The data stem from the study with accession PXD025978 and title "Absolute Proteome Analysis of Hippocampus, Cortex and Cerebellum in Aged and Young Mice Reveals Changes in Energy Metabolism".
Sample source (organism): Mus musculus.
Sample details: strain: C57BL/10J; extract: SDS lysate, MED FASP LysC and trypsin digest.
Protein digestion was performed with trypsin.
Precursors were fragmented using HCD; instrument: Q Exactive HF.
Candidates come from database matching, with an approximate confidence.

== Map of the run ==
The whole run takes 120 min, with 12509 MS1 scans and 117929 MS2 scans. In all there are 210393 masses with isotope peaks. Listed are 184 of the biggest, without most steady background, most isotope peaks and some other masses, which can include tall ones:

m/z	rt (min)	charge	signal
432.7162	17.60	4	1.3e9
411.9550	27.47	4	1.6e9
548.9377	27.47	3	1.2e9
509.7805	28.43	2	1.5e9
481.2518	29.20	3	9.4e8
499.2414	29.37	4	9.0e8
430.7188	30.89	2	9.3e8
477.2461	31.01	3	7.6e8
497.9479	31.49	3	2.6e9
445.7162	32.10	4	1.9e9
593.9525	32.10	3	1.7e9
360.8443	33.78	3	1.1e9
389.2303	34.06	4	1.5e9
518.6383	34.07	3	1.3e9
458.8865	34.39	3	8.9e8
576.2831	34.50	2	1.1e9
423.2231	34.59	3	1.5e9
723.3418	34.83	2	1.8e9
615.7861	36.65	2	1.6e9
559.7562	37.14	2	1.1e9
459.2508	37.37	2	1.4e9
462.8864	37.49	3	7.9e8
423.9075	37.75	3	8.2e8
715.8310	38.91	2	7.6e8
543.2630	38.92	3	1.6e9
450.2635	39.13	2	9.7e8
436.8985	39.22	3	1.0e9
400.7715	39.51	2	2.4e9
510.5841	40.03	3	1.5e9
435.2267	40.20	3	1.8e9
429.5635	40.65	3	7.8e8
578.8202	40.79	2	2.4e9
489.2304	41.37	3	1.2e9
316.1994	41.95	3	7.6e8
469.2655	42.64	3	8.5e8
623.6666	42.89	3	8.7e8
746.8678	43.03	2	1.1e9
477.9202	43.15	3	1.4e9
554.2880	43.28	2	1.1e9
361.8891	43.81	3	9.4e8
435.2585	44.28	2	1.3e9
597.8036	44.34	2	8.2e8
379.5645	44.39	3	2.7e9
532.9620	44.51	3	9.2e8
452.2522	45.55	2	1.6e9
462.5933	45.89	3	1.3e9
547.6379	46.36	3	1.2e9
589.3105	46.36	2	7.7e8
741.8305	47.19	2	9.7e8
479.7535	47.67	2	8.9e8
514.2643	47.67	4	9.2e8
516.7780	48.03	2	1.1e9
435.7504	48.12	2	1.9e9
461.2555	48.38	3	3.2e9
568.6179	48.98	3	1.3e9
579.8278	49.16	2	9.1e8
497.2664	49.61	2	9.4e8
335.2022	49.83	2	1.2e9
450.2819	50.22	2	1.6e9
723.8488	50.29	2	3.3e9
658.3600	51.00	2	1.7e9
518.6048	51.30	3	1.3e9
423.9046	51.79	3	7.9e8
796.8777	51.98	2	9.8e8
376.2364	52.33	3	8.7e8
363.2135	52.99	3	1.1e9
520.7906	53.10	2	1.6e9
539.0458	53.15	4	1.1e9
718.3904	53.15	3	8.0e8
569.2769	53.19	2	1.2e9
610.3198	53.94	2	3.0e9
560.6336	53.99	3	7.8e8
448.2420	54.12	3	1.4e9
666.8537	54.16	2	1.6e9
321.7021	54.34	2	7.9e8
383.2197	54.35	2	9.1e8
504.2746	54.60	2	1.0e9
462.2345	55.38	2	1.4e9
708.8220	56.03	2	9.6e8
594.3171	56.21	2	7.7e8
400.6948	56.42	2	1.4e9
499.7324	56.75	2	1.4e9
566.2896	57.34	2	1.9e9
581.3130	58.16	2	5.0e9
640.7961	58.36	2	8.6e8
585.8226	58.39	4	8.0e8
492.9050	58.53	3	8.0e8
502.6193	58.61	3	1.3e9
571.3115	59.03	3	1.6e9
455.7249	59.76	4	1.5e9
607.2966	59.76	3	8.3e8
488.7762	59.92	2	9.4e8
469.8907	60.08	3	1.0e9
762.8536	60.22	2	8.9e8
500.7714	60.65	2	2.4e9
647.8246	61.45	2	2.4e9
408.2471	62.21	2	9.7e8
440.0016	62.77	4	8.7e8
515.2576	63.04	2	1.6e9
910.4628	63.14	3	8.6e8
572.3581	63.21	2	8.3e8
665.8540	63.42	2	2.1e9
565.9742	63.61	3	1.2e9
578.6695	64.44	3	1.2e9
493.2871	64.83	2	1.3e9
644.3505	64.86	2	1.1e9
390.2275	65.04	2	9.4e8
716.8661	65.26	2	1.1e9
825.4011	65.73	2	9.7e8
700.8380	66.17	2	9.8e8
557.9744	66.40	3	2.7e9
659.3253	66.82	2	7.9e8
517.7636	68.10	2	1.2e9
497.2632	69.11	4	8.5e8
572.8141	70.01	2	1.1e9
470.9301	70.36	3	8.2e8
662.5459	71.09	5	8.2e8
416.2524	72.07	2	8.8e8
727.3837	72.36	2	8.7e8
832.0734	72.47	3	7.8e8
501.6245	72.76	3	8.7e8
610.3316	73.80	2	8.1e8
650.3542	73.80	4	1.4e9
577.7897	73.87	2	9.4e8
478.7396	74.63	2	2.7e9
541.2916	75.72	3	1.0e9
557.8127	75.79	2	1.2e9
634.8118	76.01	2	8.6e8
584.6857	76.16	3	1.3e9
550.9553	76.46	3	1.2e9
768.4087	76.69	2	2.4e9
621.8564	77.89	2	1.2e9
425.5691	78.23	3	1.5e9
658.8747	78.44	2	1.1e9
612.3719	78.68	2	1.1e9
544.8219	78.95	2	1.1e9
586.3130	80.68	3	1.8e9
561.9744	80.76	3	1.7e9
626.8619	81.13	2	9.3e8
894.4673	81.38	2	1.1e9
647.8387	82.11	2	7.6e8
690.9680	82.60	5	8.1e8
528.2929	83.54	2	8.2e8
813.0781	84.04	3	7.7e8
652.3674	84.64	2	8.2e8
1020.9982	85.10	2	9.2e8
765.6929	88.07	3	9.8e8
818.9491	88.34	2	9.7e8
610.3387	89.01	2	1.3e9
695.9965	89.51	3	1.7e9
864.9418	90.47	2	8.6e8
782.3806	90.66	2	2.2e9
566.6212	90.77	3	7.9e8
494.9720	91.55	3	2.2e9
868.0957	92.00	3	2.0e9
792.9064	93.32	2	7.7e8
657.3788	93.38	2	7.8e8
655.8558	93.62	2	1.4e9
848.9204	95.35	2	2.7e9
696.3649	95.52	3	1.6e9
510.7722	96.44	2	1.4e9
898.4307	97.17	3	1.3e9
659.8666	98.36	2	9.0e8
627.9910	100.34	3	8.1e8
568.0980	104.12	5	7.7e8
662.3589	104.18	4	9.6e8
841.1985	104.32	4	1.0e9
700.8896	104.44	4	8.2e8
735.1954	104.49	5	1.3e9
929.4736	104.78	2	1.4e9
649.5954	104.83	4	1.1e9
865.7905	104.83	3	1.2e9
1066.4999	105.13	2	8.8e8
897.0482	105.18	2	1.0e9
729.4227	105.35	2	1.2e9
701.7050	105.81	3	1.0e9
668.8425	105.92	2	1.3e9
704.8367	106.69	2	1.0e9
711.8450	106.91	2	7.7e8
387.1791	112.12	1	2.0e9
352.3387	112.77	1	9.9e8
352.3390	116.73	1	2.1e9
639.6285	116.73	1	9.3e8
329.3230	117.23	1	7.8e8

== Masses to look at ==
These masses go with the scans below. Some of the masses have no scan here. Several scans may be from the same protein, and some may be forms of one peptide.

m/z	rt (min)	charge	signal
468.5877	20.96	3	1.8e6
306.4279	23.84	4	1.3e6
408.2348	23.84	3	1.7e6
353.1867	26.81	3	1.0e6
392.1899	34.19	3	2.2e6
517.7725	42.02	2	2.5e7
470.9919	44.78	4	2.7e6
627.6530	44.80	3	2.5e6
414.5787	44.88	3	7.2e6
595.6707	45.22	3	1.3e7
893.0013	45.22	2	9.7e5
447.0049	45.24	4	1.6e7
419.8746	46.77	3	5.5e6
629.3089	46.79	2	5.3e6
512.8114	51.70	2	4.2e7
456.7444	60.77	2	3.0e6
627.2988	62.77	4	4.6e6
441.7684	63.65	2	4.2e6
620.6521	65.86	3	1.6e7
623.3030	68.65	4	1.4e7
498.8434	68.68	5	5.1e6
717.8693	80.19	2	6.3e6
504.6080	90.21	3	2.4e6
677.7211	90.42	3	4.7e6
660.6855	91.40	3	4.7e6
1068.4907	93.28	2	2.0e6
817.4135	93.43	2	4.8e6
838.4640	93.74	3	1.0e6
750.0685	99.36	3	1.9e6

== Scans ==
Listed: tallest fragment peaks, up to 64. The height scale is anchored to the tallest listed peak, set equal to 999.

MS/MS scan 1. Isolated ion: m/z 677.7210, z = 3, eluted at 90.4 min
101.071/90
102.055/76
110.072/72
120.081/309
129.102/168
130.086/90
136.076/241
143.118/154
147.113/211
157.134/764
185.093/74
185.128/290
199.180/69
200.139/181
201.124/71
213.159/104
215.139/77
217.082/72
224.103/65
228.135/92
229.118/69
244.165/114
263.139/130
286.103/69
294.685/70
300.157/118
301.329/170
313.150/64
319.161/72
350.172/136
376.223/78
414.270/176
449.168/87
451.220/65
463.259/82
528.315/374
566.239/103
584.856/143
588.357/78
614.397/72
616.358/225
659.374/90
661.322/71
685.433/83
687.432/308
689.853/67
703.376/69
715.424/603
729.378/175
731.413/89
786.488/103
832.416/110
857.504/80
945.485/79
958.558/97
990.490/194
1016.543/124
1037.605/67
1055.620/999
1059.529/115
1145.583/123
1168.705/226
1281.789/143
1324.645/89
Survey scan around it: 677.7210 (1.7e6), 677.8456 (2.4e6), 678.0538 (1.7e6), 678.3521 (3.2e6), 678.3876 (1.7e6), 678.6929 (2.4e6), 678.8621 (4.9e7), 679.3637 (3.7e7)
Explained peaks: 1055.620 = y10, 157.134 = a2, 528.315 = y10 2+, 185.128 = b2, 136.076 = imm. Y, 1168.705 = y11, 147.113 = y1, 129.102 = y1-H2O, 1281.789 = y12, 584.856 = y11 2+, 350.172 = internal SYV, 263.139 = internal YV, 300.157 = b3, 244.165 = y2, 213.159 = internal VI, 786.488 = y7, 958.558 = y9, 130.086 = y1-NH3, 685.433 = y6, 463.259 = internal SYVI, 376.223 = internal YVI, 215.139 = internal TL, 217.082 = internal DT, 614.397 = y5, 201.124 = internal LD-CO, 229.118 = internal LD, 1037.605 = y10-H2O, 451.220 = internal TSYV
Likeliest peptide: ALDTSYVILPTATATLRPK
Posterior probability: 99%
Other candidates: none

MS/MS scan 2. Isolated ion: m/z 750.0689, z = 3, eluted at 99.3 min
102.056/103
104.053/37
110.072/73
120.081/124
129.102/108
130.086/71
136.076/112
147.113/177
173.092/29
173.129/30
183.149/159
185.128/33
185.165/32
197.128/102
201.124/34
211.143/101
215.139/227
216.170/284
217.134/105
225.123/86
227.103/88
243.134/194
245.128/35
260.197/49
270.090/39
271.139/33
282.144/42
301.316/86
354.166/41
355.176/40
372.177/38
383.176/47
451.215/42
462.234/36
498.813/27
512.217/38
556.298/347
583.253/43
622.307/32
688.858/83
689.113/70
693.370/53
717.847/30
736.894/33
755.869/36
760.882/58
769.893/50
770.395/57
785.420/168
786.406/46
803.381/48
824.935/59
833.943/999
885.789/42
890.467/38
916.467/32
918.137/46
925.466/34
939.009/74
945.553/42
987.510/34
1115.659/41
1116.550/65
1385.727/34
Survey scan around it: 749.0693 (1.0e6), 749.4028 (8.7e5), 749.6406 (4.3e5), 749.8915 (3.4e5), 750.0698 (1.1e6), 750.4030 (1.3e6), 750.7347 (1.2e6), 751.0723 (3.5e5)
Explained peaks: 833.943 = y14 2+, 215.139 = a2, 243.134 = b2, 147.113 = y1, 785.420 = y13 2+, 183.149 = internal PL-CO, 129.102 = y1-H2O, 102.056 = a1, 211.143 = internal PL, 227.103 = internal EP, 225.123 = b2-H2O, 939.009 = y16 2+, 130.086 = y1-NH3, 824.935 = y14-H2O 2+, 693.370 = y11 2+, 282.144 = internal PPS, 451.215 = b4-H2O, 354.166 = b3-H2O, 372.177 = b3, 462.234 = y3, 1385.727 = y11, 736.894 = y12 2+
Likeliest peptide: ELEPLPPSPLELRSVEWEK
Posterior probability: 90%
Other candidates: none

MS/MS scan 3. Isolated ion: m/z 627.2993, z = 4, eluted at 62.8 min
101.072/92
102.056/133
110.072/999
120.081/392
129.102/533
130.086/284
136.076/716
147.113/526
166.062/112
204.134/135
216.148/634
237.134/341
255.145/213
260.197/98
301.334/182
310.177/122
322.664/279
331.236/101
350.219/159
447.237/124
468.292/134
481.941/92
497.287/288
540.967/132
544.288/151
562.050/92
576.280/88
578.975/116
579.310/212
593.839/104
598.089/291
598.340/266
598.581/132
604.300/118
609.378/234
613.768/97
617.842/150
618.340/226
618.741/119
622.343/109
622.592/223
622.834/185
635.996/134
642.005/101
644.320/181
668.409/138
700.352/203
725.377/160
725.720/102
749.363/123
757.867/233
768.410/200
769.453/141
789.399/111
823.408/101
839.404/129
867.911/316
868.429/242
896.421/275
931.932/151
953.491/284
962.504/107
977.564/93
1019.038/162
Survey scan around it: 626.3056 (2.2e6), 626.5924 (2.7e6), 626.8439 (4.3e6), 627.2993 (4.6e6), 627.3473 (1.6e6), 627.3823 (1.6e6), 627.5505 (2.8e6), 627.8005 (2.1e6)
Explained peaks: 110.072 = imm. H, 136.076 = imm. Y, 129.102 = y1-H2O, 147.113 = y1, 120.081 = imm. F, 237.134 = b2, 867.911 = y14 2+, 497.287 = b4, 130.086 = y1-NH3, 322.664 = b5 2+, 896.421 = y15 2+, 757.867 = y12 2+, 700.352 = y11 2+, 644.320 = b5, 350.219 = b3, 931.932 = y16 2+, 102.056 = imm. E, 839.404 = y13 2+, 447.237 = y3, 749.363 = y12-NH3 2+, 310.177 = y2, 789.399 = y6, 576.280 = y4
Likeliest peptide: VHLFM[+15.9949]AGGYDDRIPENVEHYK
Posterior probability: 99%
Other candidates: none

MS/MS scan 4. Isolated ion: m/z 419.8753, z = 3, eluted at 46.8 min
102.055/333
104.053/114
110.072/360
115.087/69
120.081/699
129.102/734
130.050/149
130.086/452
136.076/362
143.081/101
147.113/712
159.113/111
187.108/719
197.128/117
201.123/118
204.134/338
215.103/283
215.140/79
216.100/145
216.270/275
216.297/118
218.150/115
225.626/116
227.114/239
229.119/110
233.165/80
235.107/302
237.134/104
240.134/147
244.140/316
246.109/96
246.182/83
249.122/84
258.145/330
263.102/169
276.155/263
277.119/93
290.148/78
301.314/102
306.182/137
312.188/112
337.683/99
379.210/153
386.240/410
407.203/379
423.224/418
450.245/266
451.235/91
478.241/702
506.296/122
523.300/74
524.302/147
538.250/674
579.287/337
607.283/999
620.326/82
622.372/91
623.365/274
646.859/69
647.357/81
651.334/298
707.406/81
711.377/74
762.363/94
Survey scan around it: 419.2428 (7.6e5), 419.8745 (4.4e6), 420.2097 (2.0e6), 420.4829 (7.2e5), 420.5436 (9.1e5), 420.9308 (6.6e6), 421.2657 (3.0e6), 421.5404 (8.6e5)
Explained peaks: 607.283 = b5, 129.102 = y1-H2O, 147.113 = y1, 478.241 = b4, 120.081 = imm. F, 538.250 = y4, 130.086 = y1-NH3, 423.224 = y3, 407.203 = b3, 136.076 = imm. Y, 579.287 = a5, 102.055 = imm. E, 258.145 = y2-H2O, 244.140 = b2, 235.107 = internal YA, 651.334 = y5, 450.245 = a4, 276.155 = y2, 227.114 = b2-NH3, 263.102 = internal DF, 379.210 = a3, 201.123 = internal LD-CO, 229.119 = internal LD, 762.363 = y6-H2O, 277.119 = internal FE, 249.122 = internal FE-CO
Likeliest peptide: SRYAELDFEK
Posterior probability: 99%
Other candidates: none

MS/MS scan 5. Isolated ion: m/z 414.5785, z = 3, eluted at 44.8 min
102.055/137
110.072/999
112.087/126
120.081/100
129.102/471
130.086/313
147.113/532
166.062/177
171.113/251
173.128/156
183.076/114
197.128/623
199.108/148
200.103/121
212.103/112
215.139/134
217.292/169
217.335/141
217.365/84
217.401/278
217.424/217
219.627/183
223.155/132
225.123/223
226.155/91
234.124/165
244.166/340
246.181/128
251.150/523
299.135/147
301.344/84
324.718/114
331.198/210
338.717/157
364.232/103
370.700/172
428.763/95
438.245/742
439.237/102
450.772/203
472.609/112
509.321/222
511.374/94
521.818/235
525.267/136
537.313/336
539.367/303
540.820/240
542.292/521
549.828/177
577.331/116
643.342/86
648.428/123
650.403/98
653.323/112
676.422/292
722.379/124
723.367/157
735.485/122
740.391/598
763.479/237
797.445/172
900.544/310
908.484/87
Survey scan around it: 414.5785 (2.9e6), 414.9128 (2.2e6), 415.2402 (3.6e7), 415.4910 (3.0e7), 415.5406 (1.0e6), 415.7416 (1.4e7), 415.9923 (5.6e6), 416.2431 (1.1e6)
Explained peaks: 147.113 = y1, 129.102 = y1-H2O, 130.086 = y1-NH3, 521.818 = y9 2+, 102.055 = imm. E, 246.181 = y2, 112.087 = imm. R-NH3, 200.103 = b2, 577.331 = y10-NH3 2+, 183.076 = b2-NH3, 643.342 = y6-NH3
Likeliest peptide: AQLLRVEGEVK
Posterior probability: 90%
Other candidates: none

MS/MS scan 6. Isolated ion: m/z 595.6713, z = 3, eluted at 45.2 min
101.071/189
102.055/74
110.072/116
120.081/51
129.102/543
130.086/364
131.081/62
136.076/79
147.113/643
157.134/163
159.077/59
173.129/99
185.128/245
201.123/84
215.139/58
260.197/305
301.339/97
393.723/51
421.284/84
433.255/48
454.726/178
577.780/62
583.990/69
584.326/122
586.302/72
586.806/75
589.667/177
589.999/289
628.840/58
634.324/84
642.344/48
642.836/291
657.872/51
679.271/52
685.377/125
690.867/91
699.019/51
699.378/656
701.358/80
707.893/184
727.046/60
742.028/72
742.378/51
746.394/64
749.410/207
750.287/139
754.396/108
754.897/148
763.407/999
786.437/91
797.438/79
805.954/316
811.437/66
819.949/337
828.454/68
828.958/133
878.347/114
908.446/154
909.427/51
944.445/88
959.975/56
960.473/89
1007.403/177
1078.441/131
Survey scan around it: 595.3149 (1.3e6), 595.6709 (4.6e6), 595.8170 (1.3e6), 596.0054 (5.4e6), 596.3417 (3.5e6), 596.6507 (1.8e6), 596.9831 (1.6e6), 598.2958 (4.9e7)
Explained peaks: 763.407 = b13 2+, 699.378 = b12 2+, 147.113 = y1, 129.102 = y1-H2O, 130.086 = y1-NH3, 819.949 = b14 2+, 260.197 = y2, 642.836 = b11 2+, 589.999 = precursor-NH3 3+, 185.128 = internal AI, 101.071 = a1, 589.667 = precursor-H2O 3+, 157.134 = internal AI-CO, 754.897 = b13-NH3 2+, 754.396 = b13-H2O 2+, 173.129 = internal VT-CO, 690.867 = b12-NH3 2+, 944.445 = b8, 634.324 = b11-NH3 2+, 421.284 = y7 2+, 201.123 = internal VT, 701.358 = b6, 102.055 = imm. E, 811.437 = b14-NH3 2+, 577.780 = b10-NH3 2+, 657.872 = y11 2+
Likeliest peptide: QSRVTEQDRAILQLK
Posterior probability: 99%
Other candidates: none

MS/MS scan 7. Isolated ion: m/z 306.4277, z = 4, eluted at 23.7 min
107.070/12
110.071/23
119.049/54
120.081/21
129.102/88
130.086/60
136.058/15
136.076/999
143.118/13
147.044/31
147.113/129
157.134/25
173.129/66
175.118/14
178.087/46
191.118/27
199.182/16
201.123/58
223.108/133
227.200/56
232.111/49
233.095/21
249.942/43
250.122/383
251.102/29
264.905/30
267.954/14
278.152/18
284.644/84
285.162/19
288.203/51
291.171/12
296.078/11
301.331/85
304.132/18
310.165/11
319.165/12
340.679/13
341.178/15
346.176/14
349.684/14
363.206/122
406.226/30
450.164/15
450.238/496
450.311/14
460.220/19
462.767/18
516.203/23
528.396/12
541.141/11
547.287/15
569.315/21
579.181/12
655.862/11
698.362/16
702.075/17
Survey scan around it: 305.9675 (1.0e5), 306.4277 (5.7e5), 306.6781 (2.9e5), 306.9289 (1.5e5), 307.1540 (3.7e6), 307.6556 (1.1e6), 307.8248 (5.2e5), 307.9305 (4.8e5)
Explained peaks: 147.113 = y1, 129.102 = y1-H2O, 130.086 = y1-NH3, 406.226 = y6 2+, 110.071 = imm. H, 569.315 = y4, 285.162 = y4 2+, 462.767 = y7 2+, 698.362 = y5, 349.684 = y5 2+, 340.679 = y5-H2O 2+
Likeliest peptide: QGILLEHREK
Posterior probability: 90%
Other candidates: none

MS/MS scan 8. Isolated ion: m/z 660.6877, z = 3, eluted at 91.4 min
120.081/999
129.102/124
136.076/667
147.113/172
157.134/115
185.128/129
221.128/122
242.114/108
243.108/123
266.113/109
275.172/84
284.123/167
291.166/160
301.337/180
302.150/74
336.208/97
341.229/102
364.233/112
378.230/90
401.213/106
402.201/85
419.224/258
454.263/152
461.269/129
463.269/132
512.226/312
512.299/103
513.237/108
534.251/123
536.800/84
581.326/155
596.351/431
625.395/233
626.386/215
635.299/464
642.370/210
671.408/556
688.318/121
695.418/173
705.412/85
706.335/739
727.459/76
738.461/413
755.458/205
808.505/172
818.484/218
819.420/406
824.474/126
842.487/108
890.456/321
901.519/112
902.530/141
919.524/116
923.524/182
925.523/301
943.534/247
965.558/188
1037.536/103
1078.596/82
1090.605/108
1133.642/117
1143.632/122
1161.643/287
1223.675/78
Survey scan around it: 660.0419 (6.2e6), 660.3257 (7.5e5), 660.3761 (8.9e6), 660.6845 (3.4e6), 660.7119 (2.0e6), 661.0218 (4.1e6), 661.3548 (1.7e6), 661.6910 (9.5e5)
Explained peaks: 120.081 = imm. F, 706.335 = y7, 635.299 = y6, 819.420 = y8, 890.456 = y9, 925.523 = b9-H2O, 1161.643 = b11, 419.224 = y4, 943.534 = b9, 642.370 = b6, 755.458 = b7, 147.113 = y1, 291.166 = y3, 581.326 = b11 2+, 463.269 = b9-H2O 2+, 185.128 = b2, 824.474 = b8-H2O, 129.102 = y1-H2O, 534.251 = y5, 1143.632 = b11-H2O, 1133.642 = a11, 157.134 = a2, 1090.605 = b10, 842.487 = b8, 401.213 = y4-H2O, 1037.536 = y10, 341.229 = b3, 378.230 = b7 2+, 402.201 = y4-NH3, 536.800 = b10-H2O 2+, 727.459 = a7, 302.150 = internal PGF
Likeliest peptide: ALRPGFLSTFALATDQGSK
Posterior probability: 99%
Other candidates: none

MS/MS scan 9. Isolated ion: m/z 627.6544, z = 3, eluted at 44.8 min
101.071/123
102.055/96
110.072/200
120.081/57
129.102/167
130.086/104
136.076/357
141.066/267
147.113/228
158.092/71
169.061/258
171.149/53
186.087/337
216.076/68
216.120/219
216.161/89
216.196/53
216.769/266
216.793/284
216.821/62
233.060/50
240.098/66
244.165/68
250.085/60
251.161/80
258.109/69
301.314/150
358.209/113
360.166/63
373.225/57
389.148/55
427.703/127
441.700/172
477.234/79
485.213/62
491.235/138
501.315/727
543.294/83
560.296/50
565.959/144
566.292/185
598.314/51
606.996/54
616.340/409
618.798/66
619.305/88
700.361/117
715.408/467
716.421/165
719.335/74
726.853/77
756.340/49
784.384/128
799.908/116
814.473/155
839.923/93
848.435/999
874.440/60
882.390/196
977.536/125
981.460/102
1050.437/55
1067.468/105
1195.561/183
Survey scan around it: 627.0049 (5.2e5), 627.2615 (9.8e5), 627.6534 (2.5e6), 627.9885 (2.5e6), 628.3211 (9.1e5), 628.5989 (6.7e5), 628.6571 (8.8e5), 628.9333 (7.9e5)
Explained peaks: 848.435 = y14 2+, 501.315 = y4, 715.408 = y6, 616.340 = y5, 136.076 = imm. Y, 186.087 = b2, 169.061 = b2-NH3, 147.113 = y1, 566.292 = y14 3+ iso1, 129.102 = y1-H2O, 814.473 = y7, 565.959 = y14 3+, 491.235 = internal GNRY, 977.536 = y8, 799.908 = y13 2+, 358.209 = y6 2+, 1067.468 = b9, 130.086 = y1-NH3, 839.923 = y14-NH3 2+, 251.161 = y4 2+, 477.234 = internal YVVD, 158.092 = a2, 244.165 = y2, 1050.437 = b9-NH3, 756.340 = b7-NH3
Likeliest peptide: ANPGNRYMYVVDTRPK
Posterior probability: 99%
Other candidates: none

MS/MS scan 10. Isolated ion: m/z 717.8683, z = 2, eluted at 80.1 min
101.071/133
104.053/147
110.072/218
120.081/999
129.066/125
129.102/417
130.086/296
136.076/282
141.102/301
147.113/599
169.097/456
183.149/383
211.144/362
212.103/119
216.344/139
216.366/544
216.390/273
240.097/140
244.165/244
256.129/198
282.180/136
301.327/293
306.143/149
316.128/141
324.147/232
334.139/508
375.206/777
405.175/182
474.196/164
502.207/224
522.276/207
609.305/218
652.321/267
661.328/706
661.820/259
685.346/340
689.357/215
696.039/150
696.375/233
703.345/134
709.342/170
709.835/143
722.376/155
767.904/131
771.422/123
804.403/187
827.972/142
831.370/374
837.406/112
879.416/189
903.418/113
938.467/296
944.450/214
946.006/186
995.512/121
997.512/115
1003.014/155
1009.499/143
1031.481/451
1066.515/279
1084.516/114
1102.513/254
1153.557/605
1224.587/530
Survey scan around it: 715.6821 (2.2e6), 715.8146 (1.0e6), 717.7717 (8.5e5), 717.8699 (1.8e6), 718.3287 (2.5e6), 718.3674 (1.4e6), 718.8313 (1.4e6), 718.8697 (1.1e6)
Explained peaks: 120.081 = imm. F, 375.206 = y3, 661.328 = y13 2+, 1153.557 = y11, 147.113 = y1, 1224.587 = y12, 169.097 = internal PA, 129.102 = y1-H2O, 183.149 = a2, 211.144 = b2, 141.102 = internal PA-CO, 130.086 = y1-NH3, 938.467 = y8, 1066.515 = y10, 652.321 = y13-H2O 2+, 609.305 = y5, 522.276 = y4, 256.129 = internal PAS, 709.342 = precursor-NH3 2+, 104.053 = imm. M, 1009.499 = y9, 282.180 = b3, 101.071 = internal GA-CO, 129.066 = internal GA, 837.406 = y7
Likeliest peptide: LPASGATDISFPMK
Posterior probability: 99%
Other candidates: none

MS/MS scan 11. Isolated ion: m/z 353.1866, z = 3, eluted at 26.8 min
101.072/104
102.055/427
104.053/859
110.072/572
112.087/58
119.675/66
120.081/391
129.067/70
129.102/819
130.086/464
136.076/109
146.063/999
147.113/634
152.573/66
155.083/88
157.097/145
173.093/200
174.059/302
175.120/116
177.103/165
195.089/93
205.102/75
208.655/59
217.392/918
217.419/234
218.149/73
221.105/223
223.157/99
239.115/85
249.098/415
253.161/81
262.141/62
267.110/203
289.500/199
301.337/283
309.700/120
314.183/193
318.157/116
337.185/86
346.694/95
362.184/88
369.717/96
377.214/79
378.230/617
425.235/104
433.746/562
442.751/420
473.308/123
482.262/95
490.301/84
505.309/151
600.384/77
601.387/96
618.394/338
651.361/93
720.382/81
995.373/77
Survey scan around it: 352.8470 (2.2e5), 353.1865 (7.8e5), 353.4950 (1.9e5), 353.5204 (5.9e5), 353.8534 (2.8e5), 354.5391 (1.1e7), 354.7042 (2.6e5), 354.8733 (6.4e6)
Explained peaks: 146.063 = a1, 104.053 = imm. M, 129.102 = y1-H2O, 147.113 = y1, 378.230 = y6 2+, 110.072 = imm. H, 433.746 = y7-H2O 2+, 130.086 = y1-NH3, 102.055 = imm. E, 442.751 = y7 2+, 249.098 = internal EH-H2O, 618.394 = y5, 174.059 = b1, 267.110 = internal EH, 505.309 = y4, 309.700 = y5 2+, 369.717 = y6-NH3 2+, 239.115 = internal EH-CO, 253.161 = y4 2+, 600.384 = y5-H2O, 112.087 = imm. R-NH3
Likeliest peptide: [+42.0106]-MEHIRTTK
Posterior probability: 99%
Other candidates: none

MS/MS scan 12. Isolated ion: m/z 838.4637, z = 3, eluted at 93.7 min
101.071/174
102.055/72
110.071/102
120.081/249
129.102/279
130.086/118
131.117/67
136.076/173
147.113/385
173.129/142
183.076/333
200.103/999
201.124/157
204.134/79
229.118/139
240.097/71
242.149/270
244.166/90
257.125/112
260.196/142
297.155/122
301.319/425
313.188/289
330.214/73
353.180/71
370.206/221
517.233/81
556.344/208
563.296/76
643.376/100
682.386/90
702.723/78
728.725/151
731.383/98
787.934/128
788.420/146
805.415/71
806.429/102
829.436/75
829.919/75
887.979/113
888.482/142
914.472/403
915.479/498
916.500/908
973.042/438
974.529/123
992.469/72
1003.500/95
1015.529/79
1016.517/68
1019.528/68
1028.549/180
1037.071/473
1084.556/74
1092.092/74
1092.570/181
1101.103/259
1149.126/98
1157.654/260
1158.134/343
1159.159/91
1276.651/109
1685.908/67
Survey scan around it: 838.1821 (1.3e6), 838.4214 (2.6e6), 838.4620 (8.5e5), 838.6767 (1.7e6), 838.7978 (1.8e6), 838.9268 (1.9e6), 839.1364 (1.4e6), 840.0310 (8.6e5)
Explained peaks: 200.103 = b2, 916.500 = y17 2+, 1037.071 = y19 2+, 973.042 = y18 2+, 147.113 = y1, 183.076 = b2-NH3, 313.188 = b3, 129.102 = y1-H2O, 242.149 = internal QL, 1157.654 = y21 2+, 1101.103 = y20 2+, 370.206 = internal QLQ, 556.344 = y5, 1028.549 = y19-NH3 2+, 101.071 = imm. Q, 201.124 = internal VT, 260.196 = y2, 888.482 = y16 2+ iso1, 173.129 = internal VT-CO, 787.934 = y14 2+, 297.155 = internal PAQ, 130.086 = y1-NH3, 887.979 = y16 2+, 257.125 = internal QQ, 806.429 = b15-NH3 2+, 643.376 = y6, 731.383 = y13 2+, 1149.126 = y21-NH3 2+, 682.386 = b6, 1092.092 = y20-H2O 2+, 102.055 = imm. E, 1019.528 = b19-NH3 2+
Likeliest peptide: AQLQQLGVTLSMTRTELSPAQIK
Posterior probability: 99%
Other candidates: none

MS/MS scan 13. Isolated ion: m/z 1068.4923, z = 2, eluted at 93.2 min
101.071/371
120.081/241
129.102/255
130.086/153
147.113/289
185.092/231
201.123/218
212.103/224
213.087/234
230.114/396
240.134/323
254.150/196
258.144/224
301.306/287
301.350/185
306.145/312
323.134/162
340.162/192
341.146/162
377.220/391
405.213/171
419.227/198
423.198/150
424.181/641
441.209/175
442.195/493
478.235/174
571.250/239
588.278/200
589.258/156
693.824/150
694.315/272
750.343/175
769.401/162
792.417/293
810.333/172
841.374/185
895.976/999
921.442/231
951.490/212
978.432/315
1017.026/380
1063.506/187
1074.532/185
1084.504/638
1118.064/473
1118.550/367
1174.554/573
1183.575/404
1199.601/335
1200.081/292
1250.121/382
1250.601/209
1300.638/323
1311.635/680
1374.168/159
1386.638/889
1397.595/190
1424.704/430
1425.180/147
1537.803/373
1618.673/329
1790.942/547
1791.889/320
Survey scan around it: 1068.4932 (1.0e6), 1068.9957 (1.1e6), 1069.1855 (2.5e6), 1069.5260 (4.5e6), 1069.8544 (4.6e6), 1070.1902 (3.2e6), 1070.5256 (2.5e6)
Explained peaks: 1386.638 = y12, 1174.554 = y10, 377.220 = a4, 1618.673 = y14, 240.134 = b3-H2O, 978.432 = y8, 306.145 = internal TGF, 147.113 = y1, 129.102 = y1-H2O, 120.081 = imm. F, 258.144 = b3, 201.123 = b2, 419.227 = internal TGFL, 841.374 = y7, 750.343 = b7, 478.235 = y4, 405.213 = b4, 589.258 = y5-H2O, 130.086 = y1-NH3, 693.824 = y12 2+
Likeliest peptide: VTGFLCEPDPVHFSEAMEK
Posterior probability: 99%
Other candidates: none

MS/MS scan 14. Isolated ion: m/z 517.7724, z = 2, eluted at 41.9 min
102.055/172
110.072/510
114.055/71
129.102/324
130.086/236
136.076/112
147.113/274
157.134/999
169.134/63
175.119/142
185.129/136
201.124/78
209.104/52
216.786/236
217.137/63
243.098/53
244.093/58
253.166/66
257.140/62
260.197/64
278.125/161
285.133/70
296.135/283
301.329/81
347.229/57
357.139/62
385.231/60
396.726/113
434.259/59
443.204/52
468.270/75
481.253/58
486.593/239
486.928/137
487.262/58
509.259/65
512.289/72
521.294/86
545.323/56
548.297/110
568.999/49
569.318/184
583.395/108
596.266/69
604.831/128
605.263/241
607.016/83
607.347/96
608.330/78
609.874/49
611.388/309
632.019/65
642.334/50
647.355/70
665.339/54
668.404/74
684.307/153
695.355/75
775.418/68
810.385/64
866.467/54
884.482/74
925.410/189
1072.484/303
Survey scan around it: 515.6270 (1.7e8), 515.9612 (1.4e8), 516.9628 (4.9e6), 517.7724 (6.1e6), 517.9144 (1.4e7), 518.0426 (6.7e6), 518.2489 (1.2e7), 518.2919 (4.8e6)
Explained peaks: 102.055 = imm. E, 175.119 = y1, 396.726 = y6 2+, 136.076 = imm. Y, 548.297 = y4-NH3, 114.055 = b1, 775.418 = y6-NH3, 509.259 = precursor-NH3 2+, 357.139 = b3, 385.231 = y3-NH3, 243.098 = b2
Likeliest peptide: [+42.0106]-AENLYRAR
Posterior probability: 90%
Other candidates: none
Likely interfering peptide: AISAHFDDSSSSSLK (3+), giving 147.113 = y1, 185.129 = b2, 260.197 = y2, 347.229 = y3, 434.259 = y4, 521.294 = y5, 608.330 = y6, 695.355 = y7, 810.385 = y8, 925.410 = y9, 1072.484 = y10

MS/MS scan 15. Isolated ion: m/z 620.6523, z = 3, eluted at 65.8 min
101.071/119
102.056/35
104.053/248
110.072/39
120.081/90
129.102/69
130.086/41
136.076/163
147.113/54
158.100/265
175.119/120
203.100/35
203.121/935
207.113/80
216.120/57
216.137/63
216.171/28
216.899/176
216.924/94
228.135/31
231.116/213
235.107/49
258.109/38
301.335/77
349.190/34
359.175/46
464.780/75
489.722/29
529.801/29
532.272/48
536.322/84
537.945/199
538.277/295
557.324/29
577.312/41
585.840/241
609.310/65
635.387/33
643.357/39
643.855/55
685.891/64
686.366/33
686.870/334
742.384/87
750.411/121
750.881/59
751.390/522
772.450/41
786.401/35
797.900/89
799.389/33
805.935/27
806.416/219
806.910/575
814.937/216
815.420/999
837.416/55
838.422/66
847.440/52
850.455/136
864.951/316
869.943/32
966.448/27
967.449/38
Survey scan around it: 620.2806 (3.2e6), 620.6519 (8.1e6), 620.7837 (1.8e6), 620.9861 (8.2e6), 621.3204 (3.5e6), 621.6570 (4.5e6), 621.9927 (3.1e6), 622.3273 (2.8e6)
Explained peaks: 815.420 = y13 2+, 203.121 = a2, 806.910 = y13-NH3 2+, 751.390 = y12 2+, 686.870 = y11 2+, 864.951 = y14 2+, 104.053 = imm. M, 585.840 = y9 2+, 806.416 = y13-H2O 2+, 231.116 = b2, 175.119 = y1, 101.071 = imm. Q, 120.081 = imm. F, 742.384 = y12-H2O 2+, 536.322 = y4, 464.780 = y7 2+, 643.855 = y10 2+ iso1, 359.175 = b3, 772.450 = y6, 643.357 = y10 2+, 110.072 = imm. H, 258.109 = internal QE, 102.056 = imm. E, 635.387 = y5, 228.135 = internal VQ
Likeliest peptide: MVQESDLERHVTFLR
Posterior probability: 99%
Other candidates: none

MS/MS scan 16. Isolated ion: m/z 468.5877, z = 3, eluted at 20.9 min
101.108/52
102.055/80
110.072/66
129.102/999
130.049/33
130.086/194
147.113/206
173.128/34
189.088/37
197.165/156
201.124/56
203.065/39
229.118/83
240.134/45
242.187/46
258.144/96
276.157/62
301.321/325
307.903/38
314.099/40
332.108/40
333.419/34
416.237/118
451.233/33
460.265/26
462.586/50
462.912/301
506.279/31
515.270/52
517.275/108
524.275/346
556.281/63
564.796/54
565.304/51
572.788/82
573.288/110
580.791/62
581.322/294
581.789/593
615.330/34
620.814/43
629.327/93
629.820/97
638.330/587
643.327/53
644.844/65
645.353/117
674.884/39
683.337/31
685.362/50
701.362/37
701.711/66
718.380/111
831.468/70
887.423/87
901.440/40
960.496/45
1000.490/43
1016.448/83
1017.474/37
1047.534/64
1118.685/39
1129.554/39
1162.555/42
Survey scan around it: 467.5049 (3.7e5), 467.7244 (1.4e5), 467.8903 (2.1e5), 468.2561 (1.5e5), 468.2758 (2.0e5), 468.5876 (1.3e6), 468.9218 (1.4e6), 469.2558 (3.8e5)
Explained peaks: 129.102 = y1-H2O, 581.789 = y10 2+, 638.330 = y11 2+, 524.275 = y9 2+, 462.912 = precursor-NH3 3+, 147.113 = y1, 130.086 = y1-NH3, 416.237 = y7 2+, 718.380 = y6, 573.288 = b5, 629.820 = y11-NH3 2+, 258.144 = y2-H2O, 629.327 = b11 2+, 229.118 = internal LD, 572.788 = y10-H2O 2+, 102.055 = imm. E, 831.468 = y7, 1047.534 = y9, 556.281 = b10-NH3 2+, 276.157 = y2, 201.124 = internal LS, 564.796 = b10 2+, 515.270 = y9-H2O 2+, 101.108 = a1, 462.586 = precursor-H2O 3+, 242.187 = b2, 960.496 = y8, 620.814 = b11-NH3 2+, 1162.555 = y10, 314.099 = internal DSE-H2O, 332.108 = internal DSE, 203.065 = internal DS, 701.362 = y6-NH3, 173.128 = internal LS-CO
Likeliest peptide: KLDSELSRAQEK
Posterior probability: 99%
Other candidates: none

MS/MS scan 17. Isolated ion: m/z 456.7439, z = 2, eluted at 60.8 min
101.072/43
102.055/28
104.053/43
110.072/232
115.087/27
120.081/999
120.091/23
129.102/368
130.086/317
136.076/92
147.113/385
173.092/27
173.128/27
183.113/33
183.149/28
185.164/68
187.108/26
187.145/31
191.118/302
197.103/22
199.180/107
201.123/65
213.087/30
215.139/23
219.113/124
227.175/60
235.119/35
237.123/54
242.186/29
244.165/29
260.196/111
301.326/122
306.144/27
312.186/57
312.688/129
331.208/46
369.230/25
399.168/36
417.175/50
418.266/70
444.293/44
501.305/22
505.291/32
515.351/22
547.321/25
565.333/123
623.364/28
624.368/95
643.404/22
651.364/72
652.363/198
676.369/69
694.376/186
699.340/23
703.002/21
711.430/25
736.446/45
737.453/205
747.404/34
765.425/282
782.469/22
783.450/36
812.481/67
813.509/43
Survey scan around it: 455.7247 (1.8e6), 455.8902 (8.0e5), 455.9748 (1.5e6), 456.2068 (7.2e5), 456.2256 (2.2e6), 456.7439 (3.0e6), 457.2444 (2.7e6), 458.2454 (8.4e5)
Explained peaks: 120.081 = imm. F, 147.113 = y1, 129.102 = y1-H2O, 130.086 = y1-NH3, 191.118 = a2, 694.376 = y6, 219.113 = b2, 565.333 = y5, 260.196 = y2, 418.266 = y4, 676.369 = y6-H2O, 201.123 = y4-NH3 2+, 747.404 = y7-H2O, 187.145 = internal TL-CO, 242.186 = y2-H2O, 102.055 = imm. E, 306.144 = internal FGT, 547.321 = y5-H2O, 215.139 = internal TL
Likeliest peptide: FAEFGTLK
Posterior probability: 99%
Other candidates: none

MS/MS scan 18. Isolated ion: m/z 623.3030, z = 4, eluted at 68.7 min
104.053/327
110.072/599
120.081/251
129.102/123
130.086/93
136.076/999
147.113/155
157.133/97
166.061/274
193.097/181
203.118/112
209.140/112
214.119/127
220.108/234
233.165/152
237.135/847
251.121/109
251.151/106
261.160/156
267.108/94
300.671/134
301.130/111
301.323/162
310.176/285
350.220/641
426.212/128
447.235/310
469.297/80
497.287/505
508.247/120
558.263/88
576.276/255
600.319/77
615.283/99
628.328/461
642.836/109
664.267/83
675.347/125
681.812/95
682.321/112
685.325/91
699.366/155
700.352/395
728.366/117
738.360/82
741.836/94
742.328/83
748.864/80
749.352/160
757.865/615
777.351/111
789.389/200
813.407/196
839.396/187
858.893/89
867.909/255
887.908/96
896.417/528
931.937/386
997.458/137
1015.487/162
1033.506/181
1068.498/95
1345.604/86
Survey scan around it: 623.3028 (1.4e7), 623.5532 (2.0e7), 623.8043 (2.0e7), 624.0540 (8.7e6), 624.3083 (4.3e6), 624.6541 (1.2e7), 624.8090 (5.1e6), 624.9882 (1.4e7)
Against scan 3, this peptide measures about 15.99 Da lighter. The peaks in common include that scan's y4, y6, y11 2+, y12 2+, y13 2+, y14 2+, y15 2+ and y16 2+. Shifted by that mass: that scan's b5 to 628.328.
Explained peaks: 136.076 = imm. Y, 237.135 = b2, 350.220 = b3, 757.865 = y12 2+, 110.072 = imm. H, 896.417 = y15 2+, 497.287 = b4, 628.328 = b5, 700.352 = y11 2+, 931.937 = y16 2+, 104.053 = imm. M, 447.235 = y3, 310.176 = y2, 867.909 = y14 2+, 576.276 = y4, 120.081 = imm. F, 789.389 = y6, 813.407 = b8, 839.396 = y13 2+, 1015.487 = y8, 749.352 = y12-NH3 2+, 261.160 = internal LF, 147.113 = y1, 699.366 = b6, 233.165 = internal LF-CO, 997.458 = y17 2+, 214.119 = internal NV, 675.347 = y5, 129.102 = y1-H2O, 508.247 = y8 2+, 209.140 = a2, 301.130 = internal HY, 642.836 = y10 2+, 251.151 = internal HL, 887.908 = y15-NH3 2+, 681.812 = b12 2+, 267.108 = internal EH, 130.086 = y1-NH3, 558.263 = y4-H2O, 1345.604 = b12-NH3, 738.360 = b13 2+, 748.864 = y12-H2O 2+
Likeliest peptide: VHLFMAGGYDDRIPENVEHYK
Posterior probability: 99%
Other candidates: none

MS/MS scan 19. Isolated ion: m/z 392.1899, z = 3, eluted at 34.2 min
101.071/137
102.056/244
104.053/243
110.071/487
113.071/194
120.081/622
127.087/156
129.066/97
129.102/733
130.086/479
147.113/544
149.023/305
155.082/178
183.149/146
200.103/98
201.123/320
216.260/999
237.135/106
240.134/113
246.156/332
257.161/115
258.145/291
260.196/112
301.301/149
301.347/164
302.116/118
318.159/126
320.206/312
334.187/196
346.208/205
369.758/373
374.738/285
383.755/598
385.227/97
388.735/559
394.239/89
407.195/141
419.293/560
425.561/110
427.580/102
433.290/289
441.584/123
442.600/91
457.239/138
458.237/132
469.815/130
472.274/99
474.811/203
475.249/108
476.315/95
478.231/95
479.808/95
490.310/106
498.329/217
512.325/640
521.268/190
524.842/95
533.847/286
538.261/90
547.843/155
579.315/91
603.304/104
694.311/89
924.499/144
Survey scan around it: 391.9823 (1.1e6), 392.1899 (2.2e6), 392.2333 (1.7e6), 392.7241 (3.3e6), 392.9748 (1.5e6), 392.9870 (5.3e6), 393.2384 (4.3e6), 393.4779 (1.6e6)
Explained peaks: 129.102 = y1-H2O, 120.081 = imm. F, 147.113 = y1, 110.071 = imm. H, 130.086 = y1-NH3, 258.145 = y2-H2O, 102.056 = imm. E, 104.053 = imm. M, 334.187 = b3, 407.195 = y3, 478.231 = y4, 694.311 = y6
Likeliest peptide: PVHFSEAMEK
Posterior probability: 99%
Other candidates: none

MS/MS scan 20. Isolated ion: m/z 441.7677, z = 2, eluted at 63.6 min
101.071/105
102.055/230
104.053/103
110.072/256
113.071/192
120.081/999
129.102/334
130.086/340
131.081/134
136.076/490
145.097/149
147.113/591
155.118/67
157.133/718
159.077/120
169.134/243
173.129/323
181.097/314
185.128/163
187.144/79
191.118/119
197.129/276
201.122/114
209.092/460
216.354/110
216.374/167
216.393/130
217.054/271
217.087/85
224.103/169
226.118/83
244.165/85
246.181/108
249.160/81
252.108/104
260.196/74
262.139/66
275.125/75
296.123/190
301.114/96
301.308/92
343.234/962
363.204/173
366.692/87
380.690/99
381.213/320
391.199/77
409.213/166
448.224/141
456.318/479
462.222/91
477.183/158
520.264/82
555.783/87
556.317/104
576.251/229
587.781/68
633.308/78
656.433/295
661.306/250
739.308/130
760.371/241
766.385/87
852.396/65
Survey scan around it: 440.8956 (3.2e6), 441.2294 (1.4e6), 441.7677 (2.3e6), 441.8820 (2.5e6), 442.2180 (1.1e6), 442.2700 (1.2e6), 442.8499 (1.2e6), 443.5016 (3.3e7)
Explained peaks: 343.234 = y3, 147.113 = y1, 456.318 = y4, 209.092 = b2-H2O, 130.086 = y1-NH3, 129.102 = y1-H2O, 656.433 = y6, 102.055 = a1, 296.123 = b3-H2O, 246.181 = y2
Likeliest peptide: EPSLLPVK
Posterior probability: 99%
Other candidates: none

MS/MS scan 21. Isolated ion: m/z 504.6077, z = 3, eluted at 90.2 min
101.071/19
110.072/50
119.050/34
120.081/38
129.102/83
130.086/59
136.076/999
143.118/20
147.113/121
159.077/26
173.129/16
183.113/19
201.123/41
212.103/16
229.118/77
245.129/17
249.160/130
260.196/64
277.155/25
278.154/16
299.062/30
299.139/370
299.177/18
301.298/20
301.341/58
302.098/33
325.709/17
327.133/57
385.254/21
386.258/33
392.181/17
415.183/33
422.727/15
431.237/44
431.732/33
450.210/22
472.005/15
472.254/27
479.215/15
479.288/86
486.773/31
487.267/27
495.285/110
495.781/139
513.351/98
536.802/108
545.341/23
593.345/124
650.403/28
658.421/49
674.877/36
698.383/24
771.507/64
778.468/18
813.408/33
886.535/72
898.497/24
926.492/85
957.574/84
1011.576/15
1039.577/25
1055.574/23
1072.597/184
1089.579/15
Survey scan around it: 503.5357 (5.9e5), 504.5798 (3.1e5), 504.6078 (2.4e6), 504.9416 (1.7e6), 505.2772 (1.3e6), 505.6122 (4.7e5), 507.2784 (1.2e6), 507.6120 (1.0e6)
Explained peaks: 136.076 = imm. Y, 299.139 = a2, 1072.597 = y9, 249.160 = internal YI-CO, 593.345 = y10 2+, 147.113 = y1, 536.802 = y9 2+, 479.288 = y8 2+, 957.574 = y8, 129.102 = y1-H2O, 229.118 = internal ID, 886.535 = y7, 771.507 = y6, 260.196 = y2, 130.086 = y1-NH3, 327.133 = b2, 658.421 = y5, 201.123 = internal ID-CO, 674.877 = y11 2+, 386.258 = y6 2+, 415.183 = internal IDAD, 302.098 = internal DAD, 277.155 = internal YI, 1055.574 = y9-NH3, 545.341 = y4, 392.181 = internal YID
Likeliest peptide: YYIDADLLREIK
Posterior probability: 99%
Other candidates: none

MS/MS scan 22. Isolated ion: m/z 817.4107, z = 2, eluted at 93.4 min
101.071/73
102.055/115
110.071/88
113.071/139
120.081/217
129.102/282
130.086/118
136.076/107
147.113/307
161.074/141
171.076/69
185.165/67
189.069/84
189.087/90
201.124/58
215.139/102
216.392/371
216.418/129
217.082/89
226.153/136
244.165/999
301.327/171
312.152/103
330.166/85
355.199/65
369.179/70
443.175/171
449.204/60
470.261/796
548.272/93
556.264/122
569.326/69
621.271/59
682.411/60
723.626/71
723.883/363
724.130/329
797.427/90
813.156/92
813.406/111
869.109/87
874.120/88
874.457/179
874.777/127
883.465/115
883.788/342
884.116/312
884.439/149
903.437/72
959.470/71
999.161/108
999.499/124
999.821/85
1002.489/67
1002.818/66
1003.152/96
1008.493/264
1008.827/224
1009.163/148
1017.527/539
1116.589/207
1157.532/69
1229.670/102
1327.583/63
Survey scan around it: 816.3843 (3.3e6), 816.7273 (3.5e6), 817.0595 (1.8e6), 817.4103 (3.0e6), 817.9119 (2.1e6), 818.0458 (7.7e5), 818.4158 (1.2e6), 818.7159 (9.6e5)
Explained peaks: no ion series assigned
Likeliest peptide: none found

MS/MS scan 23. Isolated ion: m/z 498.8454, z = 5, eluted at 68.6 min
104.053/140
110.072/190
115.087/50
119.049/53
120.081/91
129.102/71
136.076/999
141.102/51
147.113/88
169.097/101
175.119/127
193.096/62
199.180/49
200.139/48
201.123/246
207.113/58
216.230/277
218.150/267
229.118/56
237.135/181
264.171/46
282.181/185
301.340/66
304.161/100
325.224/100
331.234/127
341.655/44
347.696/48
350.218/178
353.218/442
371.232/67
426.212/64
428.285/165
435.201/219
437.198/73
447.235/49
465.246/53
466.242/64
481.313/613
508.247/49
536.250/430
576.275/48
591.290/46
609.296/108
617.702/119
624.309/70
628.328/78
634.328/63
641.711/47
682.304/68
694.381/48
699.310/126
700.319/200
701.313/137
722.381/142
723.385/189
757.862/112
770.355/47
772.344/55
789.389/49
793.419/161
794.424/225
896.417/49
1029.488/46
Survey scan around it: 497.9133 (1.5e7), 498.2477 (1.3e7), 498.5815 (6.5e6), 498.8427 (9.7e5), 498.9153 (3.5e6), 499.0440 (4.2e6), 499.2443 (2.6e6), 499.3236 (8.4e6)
Same neutral mass as scan 18, at another charge and at about the same time. Recurring here: scan 18's b5, y1, y3, y4, y6, y8 2+, y12 2+ and y15 2+.
Explained peaks: 136.076 = imm. Y, 110.072 = imm. H, 237.135 = b2, 350.218 = b3, 104.053 = imm. M, 757.862 = y12 2+, 120.081 = imm. F, 147.113 = y1, 628.328 = b5, 129.102 = y1-H2O, 634.328 = y10-NH3 2+, 789.389 = y6, 896.417 = y15 2+, 508.247 = y8 2+, 447.235 = y3, 576.275 = y4
Likeliest peptide: VHLFMAGGYDDRIPENVEHYK
Posterior probability: 99%
Other candidates: none

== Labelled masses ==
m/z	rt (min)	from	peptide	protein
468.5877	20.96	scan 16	KLDSELSRAQEK	Adgrb1
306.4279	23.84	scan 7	QGILLEHREK	Prxl2a
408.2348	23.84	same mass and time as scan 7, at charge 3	QGILLEHREK	Prxl2a
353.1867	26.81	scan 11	[+42.0106]-MEHIRTTK	Mtmr6
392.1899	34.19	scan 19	PVHFSEAMEK	Alg2
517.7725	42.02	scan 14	[+42.0106]-AENLYRAR	Alg2
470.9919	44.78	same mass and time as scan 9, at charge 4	ANPGNRYMYVVDTRPK	Mtmr6
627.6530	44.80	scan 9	ANPGNRYMYVVDTRPK	Mtmr6
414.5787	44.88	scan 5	AQLLRVEGEVK	Nlrx1
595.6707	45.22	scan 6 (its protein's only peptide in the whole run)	QSRVTEQDRAILQLK	Chmp6 (rests on one peptide)
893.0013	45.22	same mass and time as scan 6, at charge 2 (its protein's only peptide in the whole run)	QSRVTEQDRAILQLK	Chmp6 (rests on one peptide)
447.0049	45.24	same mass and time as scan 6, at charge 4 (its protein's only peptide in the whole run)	QSRVTEQDRAILQLK	Chmp6 (rests on one peptide)
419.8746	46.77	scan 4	SRYAELDFEK	Adgrb1
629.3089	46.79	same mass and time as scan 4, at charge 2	SRYAELDFEK	Adgrb1
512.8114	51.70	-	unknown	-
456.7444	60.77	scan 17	FAEFGTLK	Alyref (or a close relative)
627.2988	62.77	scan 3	VHLFM[+15.9949]AGGYDDRIPENVEHYK	Alg2
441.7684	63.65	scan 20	EPSLLPVK	Mtmr6
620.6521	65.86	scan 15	MVQESDLERHVTFLR	Alg2
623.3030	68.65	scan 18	VHLFMAGGYDDRIPENVEHYK	Alg2
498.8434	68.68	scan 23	VHLFMAGGYDDRIPENVEHYK	Alg2
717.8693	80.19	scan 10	LPASGATDISFPMK	Adgrb1
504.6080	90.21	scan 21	YYIDADLLREIK	Nup54
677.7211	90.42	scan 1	ALDTSYVILPTATATLRPK	Adgrb1
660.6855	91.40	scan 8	ALRPGFLSTFALATDQGSK	Lamtor3
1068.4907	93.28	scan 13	VTGFLCEPDPVHFSEAMEK	Alg2
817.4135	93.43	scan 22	unknown	-
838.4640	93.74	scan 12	AQLQQLGVTLSMTRTELSPAQIK	Nup54
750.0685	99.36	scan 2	ELEPLPPSPLELRSVEWEK	Adgrb1

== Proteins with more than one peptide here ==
- Scans 1, 2, 4, 10 and 16: 5 peptides of Adhesion G protein-coupled receptor B1 (Adgrb1, Q3UHD1). These scans cover residues 776-789, 1326-1356, 1473-1482 and 1545-1563 of its 1582 residues.
- Scans 3, 13, 14, 15, 18, 19 and 23: 5 peptides of Alpha-1,3/1,6-mannosyltransferase ALG2 (Alg2, Q9DBE8). These scans cover residues 2-9, 262-282, 287-301 and 357-375 of its 415 residues.
- Scans 9, 11 and 20: 3 peptides of Phosphatidylinositol-3,5-bisphosphate 3-phosphatase MTMR6 (Mtmr6, Q8VE11). These scans cover residues 1-8, 227-242 and 568-575 of its 617 residues.
- Scans 12 and 21: 2 peptides of Nuclear pore complex protein Nup54 (Nup54, Q8BTS4). These scans cover residues 275-297 and 456-467 of its 510 residues.